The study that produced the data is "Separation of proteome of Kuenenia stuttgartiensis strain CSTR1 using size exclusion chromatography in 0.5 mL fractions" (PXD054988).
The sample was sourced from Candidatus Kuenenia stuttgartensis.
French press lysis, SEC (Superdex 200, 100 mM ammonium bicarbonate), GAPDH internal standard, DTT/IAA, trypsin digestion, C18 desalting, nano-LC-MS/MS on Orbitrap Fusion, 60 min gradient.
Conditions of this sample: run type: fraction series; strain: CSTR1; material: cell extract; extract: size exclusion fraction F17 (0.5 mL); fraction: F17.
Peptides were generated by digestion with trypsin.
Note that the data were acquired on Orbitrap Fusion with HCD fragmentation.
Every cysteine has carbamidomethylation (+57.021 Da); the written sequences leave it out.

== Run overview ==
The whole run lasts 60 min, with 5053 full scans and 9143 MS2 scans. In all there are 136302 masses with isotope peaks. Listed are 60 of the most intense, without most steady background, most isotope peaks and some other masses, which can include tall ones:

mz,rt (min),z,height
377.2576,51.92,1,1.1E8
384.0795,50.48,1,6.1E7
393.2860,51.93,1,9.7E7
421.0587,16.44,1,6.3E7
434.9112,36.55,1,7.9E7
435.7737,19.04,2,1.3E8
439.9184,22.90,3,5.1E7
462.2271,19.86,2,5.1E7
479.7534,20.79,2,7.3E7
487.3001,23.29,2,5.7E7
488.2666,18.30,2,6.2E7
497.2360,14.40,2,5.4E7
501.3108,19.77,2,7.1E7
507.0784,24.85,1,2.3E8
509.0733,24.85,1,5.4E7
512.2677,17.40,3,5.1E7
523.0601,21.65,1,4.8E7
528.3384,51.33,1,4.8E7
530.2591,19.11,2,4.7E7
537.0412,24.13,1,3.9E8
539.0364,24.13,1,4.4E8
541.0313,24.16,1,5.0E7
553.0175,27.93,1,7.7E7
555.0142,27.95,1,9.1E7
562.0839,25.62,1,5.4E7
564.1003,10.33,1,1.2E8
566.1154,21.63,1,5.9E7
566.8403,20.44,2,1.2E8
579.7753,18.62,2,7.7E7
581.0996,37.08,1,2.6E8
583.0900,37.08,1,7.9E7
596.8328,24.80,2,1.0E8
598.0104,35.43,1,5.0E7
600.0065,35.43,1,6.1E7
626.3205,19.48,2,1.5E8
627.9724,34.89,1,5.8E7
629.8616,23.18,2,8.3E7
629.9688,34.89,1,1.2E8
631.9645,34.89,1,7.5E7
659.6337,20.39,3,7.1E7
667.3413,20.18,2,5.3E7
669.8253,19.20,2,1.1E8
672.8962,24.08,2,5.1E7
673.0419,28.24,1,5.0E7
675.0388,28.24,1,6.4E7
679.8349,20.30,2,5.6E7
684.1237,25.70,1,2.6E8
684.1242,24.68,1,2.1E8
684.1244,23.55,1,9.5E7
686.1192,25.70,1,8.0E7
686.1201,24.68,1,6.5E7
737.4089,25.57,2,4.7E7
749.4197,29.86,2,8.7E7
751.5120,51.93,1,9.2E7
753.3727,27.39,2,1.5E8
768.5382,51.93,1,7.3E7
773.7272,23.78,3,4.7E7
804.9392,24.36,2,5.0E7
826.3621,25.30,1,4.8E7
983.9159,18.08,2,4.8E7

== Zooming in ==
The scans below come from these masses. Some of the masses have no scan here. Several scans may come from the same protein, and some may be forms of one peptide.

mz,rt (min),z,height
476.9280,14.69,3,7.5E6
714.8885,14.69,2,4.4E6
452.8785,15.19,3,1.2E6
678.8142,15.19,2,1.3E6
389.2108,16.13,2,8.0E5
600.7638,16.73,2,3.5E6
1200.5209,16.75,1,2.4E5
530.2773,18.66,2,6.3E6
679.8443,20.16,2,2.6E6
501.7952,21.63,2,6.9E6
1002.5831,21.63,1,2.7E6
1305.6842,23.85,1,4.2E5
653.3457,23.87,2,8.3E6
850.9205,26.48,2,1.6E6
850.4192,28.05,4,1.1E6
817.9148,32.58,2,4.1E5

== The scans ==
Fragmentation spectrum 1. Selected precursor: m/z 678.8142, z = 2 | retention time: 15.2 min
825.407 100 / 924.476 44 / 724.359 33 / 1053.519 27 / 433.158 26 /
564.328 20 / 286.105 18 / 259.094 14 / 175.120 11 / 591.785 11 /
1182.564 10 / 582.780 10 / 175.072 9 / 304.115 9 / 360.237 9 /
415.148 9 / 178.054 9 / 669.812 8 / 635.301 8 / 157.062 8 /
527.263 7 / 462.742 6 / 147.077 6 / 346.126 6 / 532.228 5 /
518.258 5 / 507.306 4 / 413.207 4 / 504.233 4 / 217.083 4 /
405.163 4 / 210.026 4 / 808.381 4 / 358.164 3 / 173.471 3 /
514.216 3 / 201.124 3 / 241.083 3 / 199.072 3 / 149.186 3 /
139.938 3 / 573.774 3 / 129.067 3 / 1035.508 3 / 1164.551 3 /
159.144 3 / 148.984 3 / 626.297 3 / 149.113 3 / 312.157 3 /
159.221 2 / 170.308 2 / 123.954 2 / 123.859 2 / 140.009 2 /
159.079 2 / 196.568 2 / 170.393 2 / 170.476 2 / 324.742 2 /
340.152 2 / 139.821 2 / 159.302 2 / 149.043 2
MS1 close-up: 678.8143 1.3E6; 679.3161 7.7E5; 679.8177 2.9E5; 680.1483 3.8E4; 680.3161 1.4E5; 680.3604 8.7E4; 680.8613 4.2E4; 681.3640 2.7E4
What it could be: {"SSEEVTCGFGKR": 0.99}
Ion assignments: 147.077 a2; 157.062 b2-18; 175.072 b2; 175.120 y1; 199.072 internal-SE-18; 201.124 internal-VT; 217.083 internal-SE; 241.083 internal-EE-18; 259.094 internal-EE; 286.105 b3-18; 304.115 b3; 340.152 internal-EEV-18; 346.126 internal-SEE; 358.164 internal-EEV; 360.237 y3; 405.163 a4; 413.207 y7(2+); 415.148 b4-18; 433.158 b4; 462.742 y8(2+); 504.233 a5; 507.306 y4; 514.216 b5-18; 518.258 y9-18(2+); 527.263 y9(2+); 532.228 b5; 564.328 y5; 582.780 y10-18(2+); 591.785 y10(2+); 626.297 y11-18(2+); 635.301 y11(2+); 669.812 precursor-18(2+); 724.359 y6; 808.381 y7-17; 825.407 y7; 924.476 y8; 1035.508 y9-18; 1053.519 y9; 1164.551 y10-18; 1182.564 y10

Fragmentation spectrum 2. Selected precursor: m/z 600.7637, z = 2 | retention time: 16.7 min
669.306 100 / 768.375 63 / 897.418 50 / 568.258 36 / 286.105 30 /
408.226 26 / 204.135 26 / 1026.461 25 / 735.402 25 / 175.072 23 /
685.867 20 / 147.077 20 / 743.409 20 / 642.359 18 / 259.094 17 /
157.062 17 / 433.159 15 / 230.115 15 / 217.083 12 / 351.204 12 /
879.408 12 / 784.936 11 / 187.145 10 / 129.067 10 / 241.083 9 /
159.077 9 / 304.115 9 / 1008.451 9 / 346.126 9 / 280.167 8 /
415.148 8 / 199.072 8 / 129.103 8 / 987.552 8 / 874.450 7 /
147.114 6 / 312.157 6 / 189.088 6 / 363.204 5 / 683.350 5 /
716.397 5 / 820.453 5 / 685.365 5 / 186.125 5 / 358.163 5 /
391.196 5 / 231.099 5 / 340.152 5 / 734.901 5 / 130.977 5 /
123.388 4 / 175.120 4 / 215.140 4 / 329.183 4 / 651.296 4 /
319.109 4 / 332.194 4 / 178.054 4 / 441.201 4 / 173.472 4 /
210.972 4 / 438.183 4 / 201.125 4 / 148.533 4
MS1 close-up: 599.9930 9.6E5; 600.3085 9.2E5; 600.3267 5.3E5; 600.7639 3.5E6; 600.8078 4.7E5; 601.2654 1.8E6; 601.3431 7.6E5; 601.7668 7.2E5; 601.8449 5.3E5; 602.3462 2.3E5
Compared with scan 1, the neutral mass is about 156.10 Da lighter. Shared peaks include scan 1's b2, b3 and b4. Shifted by that mass: scan 1's y3 to 204.135 (y2 here), y4 to 351.204 (y3 here), y5 to 408.226 (y4 here), y6 to 568.258 (y5 here), y7 to 669.306 (y6 here).
What it could be: {"SSEEVTCGFGK": 0.99}
Ion assignments: 129.103 y1-18; 147.077 a2; 147.114 y1; 157.062 b2-18; 175.072 b2; 186.125 y2-18; 189.088 internal-SE-28; 199.072 internal-SE-18; 201.125 internal-VT; 204.135 y2; 217.083 internal-SE; 231.099 internal-EE-28; 241.083 internal-EE-18; 259.094 internal-EE; 286.105 b3-18; 304.115 b3; 319.109 internal-TCG; 340.152 internal-EEV-18; 346.126 internal-SEE; 351.204 y3; 358.163 internal-EEV; 391.196 y4-17; 408.226 y4; 415.148 b4-18; 433.159 b4; 568.258 y5; 651.296 y6-18; 669.306 y6; 768.375 y7; 879.408 y8-18; 897.418 y8; 1008.451 y9-18; 1026.461 y9

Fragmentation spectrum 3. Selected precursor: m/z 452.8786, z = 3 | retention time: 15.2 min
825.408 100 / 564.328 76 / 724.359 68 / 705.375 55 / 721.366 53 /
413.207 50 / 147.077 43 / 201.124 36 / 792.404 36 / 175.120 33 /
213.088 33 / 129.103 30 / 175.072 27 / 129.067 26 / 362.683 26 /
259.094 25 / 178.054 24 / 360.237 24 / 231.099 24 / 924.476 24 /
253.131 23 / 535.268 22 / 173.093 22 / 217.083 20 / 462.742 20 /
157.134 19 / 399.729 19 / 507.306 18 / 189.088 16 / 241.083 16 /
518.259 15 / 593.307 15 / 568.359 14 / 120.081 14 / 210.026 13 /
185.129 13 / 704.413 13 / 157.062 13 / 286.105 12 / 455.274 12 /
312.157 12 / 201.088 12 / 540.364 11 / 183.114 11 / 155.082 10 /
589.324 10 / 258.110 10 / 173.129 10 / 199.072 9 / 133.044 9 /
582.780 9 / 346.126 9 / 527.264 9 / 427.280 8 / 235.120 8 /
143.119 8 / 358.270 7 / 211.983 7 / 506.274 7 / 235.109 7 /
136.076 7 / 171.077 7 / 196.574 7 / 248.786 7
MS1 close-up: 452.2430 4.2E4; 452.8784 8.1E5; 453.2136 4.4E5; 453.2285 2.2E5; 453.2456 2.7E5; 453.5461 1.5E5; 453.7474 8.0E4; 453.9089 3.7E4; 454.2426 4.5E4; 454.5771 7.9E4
The same neutral mass as scan 1, at another charge and at about the same time. Shared peaks include that scan's y4, y5, y6, y7, y7(2+), y8, y8(2+) and y9(2+).
What it could be: {"SSEEVTCGFGKR": 0.99}
Ion assignments: 120.081 imm(F); 133.044 imm(C(cam)); 147.077 a2; 157.062 b2-18; 173.129 internal-VT-28; 175.072 b2; 175.120 y1; 183.114 internal-VT-18; 189.088 internal-SE-28; 199.072 internal-SE-18; 201.124 internal-VT; 217.083 internal-SE; 231.099 internal-EE-28; 241.083 internal-EE-18; 259.094 internal-EE; 286.105 b3-18; 346.126 internal-SEE; 360.237 y3; 362.683 y6(2+); 413.207 y7(2+); 462.742 y8(2+); 507.306 y4; 518.259 y9-18(2+); 527.264 y9(2+); 564.328 y5; 582.780 y10-18(2+); 724.359 y6; 825.408 y7; 924.476 y8

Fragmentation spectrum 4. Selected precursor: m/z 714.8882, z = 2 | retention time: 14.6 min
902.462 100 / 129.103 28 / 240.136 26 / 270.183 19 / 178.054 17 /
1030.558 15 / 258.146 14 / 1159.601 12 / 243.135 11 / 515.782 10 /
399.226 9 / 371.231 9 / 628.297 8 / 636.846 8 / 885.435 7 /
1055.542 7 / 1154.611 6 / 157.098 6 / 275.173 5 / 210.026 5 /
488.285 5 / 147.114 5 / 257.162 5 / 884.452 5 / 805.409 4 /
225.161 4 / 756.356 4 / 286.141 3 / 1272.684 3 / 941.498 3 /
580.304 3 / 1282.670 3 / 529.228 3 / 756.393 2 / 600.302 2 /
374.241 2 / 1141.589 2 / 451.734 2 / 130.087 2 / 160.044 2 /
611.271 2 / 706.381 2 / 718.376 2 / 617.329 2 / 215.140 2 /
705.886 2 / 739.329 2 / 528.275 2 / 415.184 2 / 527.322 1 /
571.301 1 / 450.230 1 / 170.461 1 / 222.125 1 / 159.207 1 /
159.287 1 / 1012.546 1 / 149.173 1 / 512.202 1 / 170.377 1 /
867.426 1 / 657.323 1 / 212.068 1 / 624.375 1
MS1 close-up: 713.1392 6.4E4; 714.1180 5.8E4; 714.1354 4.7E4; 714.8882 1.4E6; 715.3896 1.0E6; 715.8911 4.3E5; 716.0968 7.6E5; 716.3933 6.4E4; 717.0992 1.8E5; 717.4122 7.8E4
What it could be: {"GVIEKPSTENVQK": 0.99}
Ion assignments: 129.103 a2; 130.087 y1-17; 147.114 y1; 157.098 b2; 215.140 internal-IE-28; 243.135 internal-IE; 257.162 y2-18; 258.146 y2-17; 270.183 b3; 275.173 y2; 286.141 internal-PST; 371.231 a4; 374.241 y3; 399.226 b4; 415.184 internal-PSTE; 451.734 y8(2+); 488.285 y4; 515.782 y9(2+); 527.322 b5; 528.275 b10(2+); 529.228 internal-PSTEN; 571.301 y10-18(2+); 580.304 y10(2+); 600.302 y5-17; 617.329 y5; 624.375 b6; 628.297 internal-PSTENV; 636.846 y11(2+); 705.886 precursor-18(2+); 706.381 precursor-17(2+); 718.376 y6; 805.409 y7; 884.452 y8-18; 885.435 y8-17; 902.462 y8; 941.498 b9; 1012.546 y9-18; 1030.558 y9; 1055.542 b10; 1141.589 y10-18; 1154.611 b11; 1159.601 y10; 1272.684 y11; 1282.670 b12

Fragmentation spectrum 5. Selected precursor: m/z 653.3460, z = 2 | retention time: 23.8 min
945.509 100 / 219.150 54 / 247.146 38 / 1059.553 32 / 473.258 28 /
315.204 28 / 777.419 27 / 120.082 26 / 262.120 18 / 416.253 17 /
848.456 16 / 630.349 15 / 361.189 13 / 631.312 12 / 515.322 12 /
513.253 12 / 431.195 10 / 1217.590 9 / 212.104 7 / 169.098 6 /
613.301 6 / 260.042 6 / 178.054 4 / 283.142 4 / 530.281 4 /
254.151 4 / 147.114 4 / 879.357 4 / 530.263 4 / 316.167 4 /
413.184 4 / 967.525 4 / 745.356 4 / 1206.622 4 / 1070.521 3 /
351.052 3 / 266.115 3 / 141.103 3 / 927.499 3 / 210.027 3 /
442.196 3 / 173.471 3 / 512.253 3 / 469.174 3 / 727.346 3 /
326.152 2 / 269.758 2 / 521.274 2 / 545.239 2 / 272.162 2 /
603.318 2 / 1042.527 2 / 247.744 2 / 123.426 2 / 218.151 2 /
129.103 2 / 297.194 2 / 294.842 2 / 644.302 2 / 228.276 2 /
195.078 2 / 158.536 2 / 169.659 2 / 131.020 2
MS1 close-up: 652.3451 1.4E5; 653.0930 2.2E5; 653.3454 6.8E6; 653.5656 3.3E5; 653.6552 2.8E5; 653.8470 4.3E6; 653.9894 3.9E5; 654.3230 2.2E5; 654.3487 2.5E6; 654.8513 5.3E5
What it could be: {"VFNPAFDVTPAK": 0.99}
Ion assignments: 120.082 imm(F); 129.103 y1-18; 141.103 internal-PA-28; 147.114 y1; 169.098 internal-PA; 212.104 internal-NP; 218.151 y2; 219.150 a2; 247.146 b2; 262.120 internal-FN; 283.142 internal-NPA; 297.194 y3-18; 315.204 y3; 316.167 internal-PAF; 361.189 b3; 416.253 y4; 431.195 internal-PAFD; 473.258 y9(2+); 512.253 b5-17; 515.322 y5; 521.274 y10-18(2+); 530.263 internal-PAFDV; 530.281 y10(2+); 630.349 y6; 631.312 internal-PAFDVT; 777.419 y7; 848.456 y8; 927.499 y9-18; 945.509 y9; 1042.527 y10-17; 1059.553 y10; 1206.622 y11

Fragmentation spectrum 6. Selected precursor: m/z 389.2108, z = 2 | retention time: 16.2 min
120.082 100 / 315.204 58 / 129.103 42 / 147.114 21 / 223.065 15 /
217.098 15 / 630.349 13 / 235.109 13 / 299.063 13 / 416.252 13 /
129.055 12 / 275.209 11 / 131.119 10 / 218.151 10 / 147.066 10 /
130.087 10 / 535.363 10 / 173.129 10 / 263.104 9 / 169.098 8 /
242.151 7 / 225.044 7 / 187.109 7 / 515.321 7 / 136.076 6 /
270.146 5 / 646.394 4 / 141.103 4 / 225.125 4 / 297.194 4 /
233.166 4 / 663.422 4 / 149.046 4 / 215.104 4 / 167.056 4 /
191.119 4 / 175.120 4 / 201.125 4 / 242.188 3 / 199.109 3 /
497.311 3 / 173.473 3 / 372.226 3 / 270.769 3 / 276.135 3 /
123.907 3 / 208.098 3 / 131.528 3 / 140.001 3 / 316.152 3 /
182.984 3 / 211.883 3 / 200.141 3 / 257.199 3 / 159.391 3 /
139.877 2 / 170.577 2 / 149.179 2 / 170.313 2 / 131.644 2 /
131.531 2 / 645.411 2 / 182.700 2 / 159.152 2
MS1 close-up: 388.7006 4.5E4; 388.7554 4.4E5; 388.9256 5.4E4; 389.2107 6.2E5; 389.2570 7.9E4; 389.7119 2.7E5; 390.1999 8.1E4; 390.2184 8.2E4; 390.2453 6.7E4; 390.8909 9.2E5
Relative to scan 5, this peptide measures about 528.27 Da lighter. The peaks in common include that scan's y1, y2, y3, y4, y5 and y6.
What it could be: {"FDVTPAK": 0.99}
Ion assignments: 120.082 imm(F); 129.103 y1-18; 130.087 y1-17; 141.103 internal-PA-28; 147.114 y1; 169.098 internal-PA; 187.109 internal-DV-28; 199.109 internal-TP; 200.141 y2-18; 201.125 y2-17; 215.104 internal-DV; 218.151 y2; 235.109 a2; 263.104 b2; 270.146 internal-TPA; 297.194 y3-18; 315.204 y3; 316.152 internal-DVT; 416.252 y4; 497.311 y5-18; 515.321 y5; 630.349 y6

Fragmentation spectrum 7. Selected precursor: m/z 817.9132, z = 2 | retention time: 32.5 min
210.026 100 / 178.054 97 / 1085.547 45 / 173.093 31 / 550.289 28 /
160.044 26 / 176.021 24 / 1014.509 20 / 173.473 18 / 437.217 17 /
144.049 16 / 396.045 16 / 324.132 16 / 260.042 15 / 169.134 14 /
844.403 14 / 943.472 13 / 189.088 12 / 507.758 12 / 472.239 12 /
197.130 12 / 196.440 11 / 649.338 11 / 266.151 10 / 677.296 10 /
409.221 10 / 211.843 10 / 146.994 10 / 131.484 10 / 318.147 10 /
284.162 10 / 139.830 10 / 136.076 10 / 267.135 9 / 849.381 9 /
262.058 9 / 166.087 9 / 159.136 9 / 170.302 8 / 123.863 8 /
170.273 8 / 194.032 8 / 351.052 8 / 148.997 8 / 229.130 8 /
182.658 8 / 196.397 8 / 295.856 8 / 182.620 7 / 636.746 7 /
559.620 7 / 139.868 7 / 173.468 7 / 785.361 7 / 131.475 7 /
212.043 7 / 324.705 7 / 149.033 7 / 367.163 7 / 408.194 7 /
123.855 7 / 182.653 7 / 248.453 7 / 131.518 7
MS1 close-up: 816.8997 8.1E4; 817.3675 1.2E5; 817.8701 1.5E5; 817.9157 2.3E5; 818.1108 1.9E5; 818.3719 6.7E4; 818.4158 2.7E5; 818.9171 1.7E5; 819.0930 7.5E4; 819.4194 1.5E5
What it could be: {"EHGIPFYVAAPVSTF": 0.98}
Ion assignments: 136.076 imm(Y); 166.087 y1; 266.151 internal-PVS-18; 267.135 y2; 284.162 internal-PVS; 324.132 b3; 408.194 internal-PFY; 409.221 a4; 437.217 b4; 472.239 b8(2+); 507.758 b9(2+); 550.289 y5; 649.338 internal-PFYVAA; 844.403 b7; 943.472 b8; 1014.509 b9; 1085.547 b10

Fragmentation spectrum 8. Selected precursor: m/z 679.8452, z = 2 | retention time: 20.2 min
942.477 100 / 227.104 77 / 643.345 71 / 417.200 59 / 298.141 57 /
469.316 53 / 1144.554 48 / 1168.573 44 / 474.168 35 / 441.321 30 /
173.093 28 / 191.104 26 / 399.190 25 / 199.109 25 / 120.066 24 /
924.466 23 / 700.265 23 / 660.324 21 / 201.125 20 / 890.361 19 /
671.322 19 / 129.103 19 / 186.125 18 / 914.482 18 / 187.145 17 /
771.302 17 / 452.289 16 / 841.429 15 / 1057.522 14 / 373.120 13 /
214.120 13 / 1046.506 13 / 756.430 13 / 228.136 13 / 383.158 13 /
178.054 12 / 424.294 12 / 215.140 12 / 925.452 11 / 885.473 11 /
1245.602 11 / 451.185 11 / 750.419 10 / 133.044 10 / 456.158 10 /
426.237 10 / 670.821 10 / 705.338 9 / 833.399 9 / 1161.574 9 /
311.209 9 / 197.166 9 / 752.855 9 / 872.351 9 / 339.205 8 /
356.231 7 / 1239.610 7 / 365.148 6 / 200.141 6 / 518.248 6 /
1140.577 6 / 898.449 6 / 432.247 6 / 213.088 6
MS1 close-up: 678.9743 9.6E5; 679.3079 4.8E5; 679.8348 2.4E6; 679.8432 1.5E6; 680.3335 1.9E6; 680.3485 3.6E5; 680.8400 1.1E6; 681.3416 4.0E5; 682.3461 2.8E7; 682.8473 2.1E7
What it could be: {"ITSGDEIPIEER": 0.99}
Ion assignments: 187.145 a2; 215.140 b2; 643.345 y5; 756.430 y6; 885.473 y7; 1057.522 y9; 1144.554 y10; 1245.602 y11

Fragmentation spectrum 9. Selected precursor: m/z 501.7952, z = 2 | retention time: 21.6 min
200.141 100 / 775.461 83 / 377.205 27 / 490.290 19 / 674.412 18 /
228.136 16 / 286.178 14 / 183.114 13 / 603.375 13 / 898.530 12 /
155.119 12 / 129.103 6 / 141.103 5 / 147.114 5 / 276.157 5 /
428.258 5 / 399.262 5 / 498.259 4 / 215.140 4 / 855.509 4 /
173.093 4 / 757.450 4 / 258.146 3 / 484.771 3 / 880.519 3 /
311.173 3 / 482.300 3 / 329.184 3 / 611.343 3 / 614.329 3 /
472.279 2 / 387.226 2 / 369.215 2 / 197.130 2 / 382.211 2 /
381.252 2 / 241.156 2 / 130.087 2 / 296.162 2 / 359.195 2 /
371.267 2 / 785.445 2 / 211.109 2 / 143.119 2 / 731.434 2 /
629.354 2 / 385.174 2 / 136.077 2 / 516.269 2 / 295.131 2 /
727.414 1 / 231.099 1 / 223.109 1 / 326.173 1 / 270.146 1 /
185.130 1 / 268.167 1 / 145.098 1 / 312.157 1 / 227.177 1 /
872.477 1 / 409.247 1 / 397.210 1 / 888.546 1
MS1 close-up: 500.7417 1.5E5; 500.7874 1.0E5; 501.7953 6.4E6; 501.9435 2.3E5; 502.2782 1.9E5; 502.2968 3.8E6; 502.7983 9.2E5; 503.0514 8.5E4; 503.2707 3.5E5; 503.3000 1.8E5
What it could be: {"NITAIITEK": 0.99}
Ion assignments: 129.103 y1-18; 130.087 y1-17; 145.098 internal-TA-28; 147.114 y1; 173.093 internal-TA; 185.130 internal-AI; 197.130 internal-IT-18; 200.141 a2; 211.109 b2-17; 215.140 internal-IT; 227.177 internal-II; 228.136 b2; 231.099 internal-TE; 258.146 y2-18; 268.167 internal-ITA-18; 276.157 y2; 286.178 internal-ITA; 311.173 b3-18; 312.157 b3-17; 329.184 b3; 359.195 y3-18; 377.205 y3; 382.211 b4-18; 399.262 internal-ITAI; 472.279 y4-18; 490.290 y4; 603.375 y5; 674.412 y6; 757.450 y7-18; 775.461 y7; 888.546 y8

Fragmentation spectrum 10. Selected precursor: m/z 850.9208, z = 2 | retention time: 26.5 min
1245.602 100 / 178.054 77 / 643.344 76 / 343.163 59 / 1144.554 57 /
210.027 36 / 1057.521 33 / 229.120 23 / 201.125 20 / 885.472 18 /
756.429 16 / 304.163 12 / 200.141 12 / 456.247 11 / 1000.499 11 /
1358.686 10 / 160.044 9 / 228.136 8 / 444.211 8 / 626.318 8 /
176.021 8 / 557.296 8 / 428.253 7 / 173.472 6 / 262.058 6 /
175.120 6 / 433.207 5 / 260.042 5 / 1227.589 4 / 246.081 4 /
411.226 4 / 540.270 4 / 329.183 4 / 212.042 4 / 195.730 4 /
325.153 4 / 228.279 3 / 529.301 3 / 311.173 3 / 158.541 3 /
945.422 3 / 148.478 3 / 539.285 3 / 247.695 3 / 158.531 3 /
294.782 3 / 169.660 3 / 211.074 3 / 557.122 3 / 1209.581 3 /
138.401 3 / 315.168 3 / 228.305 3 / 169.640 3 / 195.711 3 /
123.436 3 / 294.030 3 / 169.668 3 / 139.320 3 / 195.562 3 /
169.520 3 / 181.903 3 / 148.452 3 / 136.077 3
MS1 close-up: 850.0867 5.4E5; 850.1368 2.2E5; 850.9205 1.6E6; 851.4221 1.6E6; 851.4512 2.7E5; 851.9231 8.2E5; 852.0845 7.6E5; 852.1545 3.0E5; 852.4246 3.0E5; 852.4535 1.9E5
Against scan 8, the neutral mass is about 342.15 Da heavier. Shared peaks include that scan's y5, y6, y7, y9, y10 and y11. Moved by the same mass: that scan's b2 to 557.296 (b5 here).
What it could be: {"DLNITSGDEIPIEER": 0.99}
Ion assignments: 175.120 y1; 200.141 internal-LN-28; 201.125 a2; 228.136 internal-LN; 229.120 b2; 304.163 y2; 311.173 internal-NIT-18; 315.168 a3; 325.153 b3-18; 329.183 internal-NIT; 343.163 b3; 428.253 a4; 433.207 y3; 456.247 b4; 529.301 a5; 539.285 b5-18; 540.270 b5-17; 557.296 b5; 626.318 b6-18; 643.344 y5; 756.429 y6; 885.472 y7; 945.422 b9; 1000.499 y8; 1057.521 y9; 1144.554 y10; 1227.589 y11-18; 1245.602 y11; 1358.686 y12

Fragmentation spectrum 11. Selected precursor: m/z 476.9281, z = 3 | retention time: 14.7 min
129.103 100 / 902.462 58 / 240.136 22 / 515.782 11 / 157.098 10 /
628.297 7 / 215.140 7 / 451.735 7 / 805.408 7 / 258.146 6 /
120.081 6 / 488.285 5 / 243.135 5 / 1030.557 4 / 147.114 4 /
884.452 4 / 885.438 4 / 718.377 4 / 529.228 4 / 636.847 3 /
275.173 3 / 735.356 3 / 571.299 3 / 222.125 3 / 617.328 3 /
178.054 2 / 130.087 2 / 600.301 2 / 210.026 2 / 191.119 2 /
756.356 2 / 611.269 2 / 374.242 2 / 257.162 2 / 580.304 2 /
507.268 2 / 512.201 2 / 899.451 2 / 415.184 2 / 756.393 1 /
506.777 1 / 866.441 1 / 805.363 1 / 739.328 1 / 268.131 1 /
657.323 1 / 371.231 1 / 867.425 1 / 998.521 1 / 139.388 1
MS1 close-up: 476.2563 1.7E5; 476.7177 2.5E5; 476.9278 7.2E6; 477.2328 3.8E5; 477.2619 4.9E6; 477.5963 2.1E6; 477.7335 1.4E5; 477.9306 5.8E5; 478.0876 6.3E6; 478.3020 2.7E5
The same neutral mass as scan 4, in a different charge state and at about the same time. Recurring here: that scan's y6, y7, y8, y8(2+), y9, y9(2+), y10(2+) and y11(2+).
What it could be: {"GVIEKPSTENVQK": 0.99}
Ion assignments: 129.103 a2; 130.087 y1-17; 147.114 y1; 157.098 b2; 215.140 internal-IE-28; 243.135 internal-IE; 257.162 y2-18; 258.146 y2-17; 275.173 y2; 371.231 internal-IEK; 374.242 y3; 415.184 internal-PSTE; 451.735 y8(2+); 488.285 y4; 506.777 y9-18(2+); 507.268 y9-17(2+); 515.782 y9(2+); 529.228 internal-PSTEN; 571.299 y10-18(2+); 580.304 y10(2+); 600.301 y5-17; 617.328 y5; 628.297 internal-PSTENV; 636.847 y11(2+); 718.377 y6; 805.408 y7; 884.452 y8-18; 885.438 y8-17; 902.462 y8; 1030.557 y9

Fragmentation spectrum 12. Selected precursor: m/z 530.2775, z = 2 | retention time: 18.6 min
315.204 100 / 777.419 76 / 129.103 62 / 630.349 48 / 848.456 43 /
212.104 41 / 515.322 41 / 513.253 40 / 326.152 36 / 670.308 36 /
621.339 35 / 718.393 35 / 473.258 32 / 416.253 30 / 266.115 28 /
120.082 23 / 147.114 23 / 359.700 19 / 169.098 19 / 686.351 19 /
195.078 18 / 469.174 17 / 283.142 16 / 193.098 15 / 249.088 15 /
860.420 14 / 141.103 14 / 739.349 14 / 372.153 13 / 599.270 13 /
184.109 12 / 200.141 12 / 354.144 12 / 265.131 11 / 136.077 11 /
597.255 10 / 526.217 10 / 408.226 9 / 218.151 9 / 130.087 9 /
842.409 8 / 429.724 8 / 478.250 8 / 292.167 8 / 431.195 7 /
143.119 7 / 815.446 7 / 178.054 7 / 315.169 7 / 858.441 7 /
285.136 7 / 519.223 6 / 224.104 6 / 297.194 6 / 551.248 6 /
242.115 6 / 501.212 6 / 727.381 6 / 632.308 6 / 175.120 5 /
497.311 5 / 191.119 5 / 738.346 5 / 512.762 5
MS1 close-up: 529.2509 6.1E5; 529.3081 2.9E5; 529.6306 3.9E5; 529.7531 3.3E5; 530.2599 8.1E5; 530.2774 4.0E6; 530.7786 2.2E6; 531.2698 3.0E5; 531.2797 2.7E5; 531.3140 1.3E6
Against scan 5, this peptide measures about 246.14 Da lighter. The peaks in common include scan 5's y2, y3, y4, y5, y6, y7, y8 and y9(2+).
What it could be: {"NPAFDVTPAK": 0.99}
Ion assignments: 120.082 imm(F); 129.103 y1-18; 130.087 y1-17; 141.103 internal-PA-28; 147.114 y1; 169.098 internal-PA; 184.109 a2; 195.078 b2-17; 200.141 y2-18; 212.104 b2; 218.151 y2; 265.131 b3-18; 266.115 b3-17; 283.142 b3; 297.194 y3-18; 315.204 y3; 416.253 y4; 431.195 internal-PAFD; 473.258 y9(2+); 497.311 y5-18; 515.322 y5; 630.349 y6; 777.419 y7; 842.409 b8; 848.456 y8

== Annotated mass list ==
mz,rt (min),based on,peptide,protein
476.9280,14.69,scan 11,GVIEKPSTENVQK,mtnA
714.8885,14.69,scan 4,GVIEKPSTENVQK,mtnA
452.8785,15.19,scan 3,SSEEVTCGFGKR,mtnA
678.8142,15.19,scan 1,SSEEVTCGFGKR,mtnA
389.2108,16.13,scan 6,FDVTPAK,mtnA
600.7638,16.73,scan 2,SSEEVTCGFGK,mtnA
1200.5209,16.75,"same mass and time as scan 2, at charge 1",SSEEVTCGFGK,mtnA
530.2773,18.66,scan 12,NPAFDVTPAK,mtnA
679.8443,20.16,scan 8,ITSGDEIPIEER,mtnA
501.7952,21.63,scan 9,NITAIITEK,mtnA
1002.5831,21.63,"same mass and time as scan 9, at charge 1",NITAIITEK,mtnA
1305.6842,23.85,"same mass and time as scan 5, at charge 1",VFNPAFDVTPAK,mtnA
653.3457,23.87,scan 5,VFNPAFDVTPAK,mtnA
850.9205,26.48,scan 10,DLNITSGDEIPIEER,mtnA
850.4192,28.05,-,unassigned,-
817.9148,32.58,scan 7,EHGIPFYVAAPVSTF,mtnA

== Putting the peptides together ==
- Scans 1, 2, 3, 4, 5, 6, 7, 8, 9, 10, 11 and 12: 10 peptides of Methylthioribose-1-phosphate isomerase (mtnA, A0A2C9CD35, Kuenenia stuttgartiensis). These scans cover residues 263-304 and 312-345 of its 349 residues.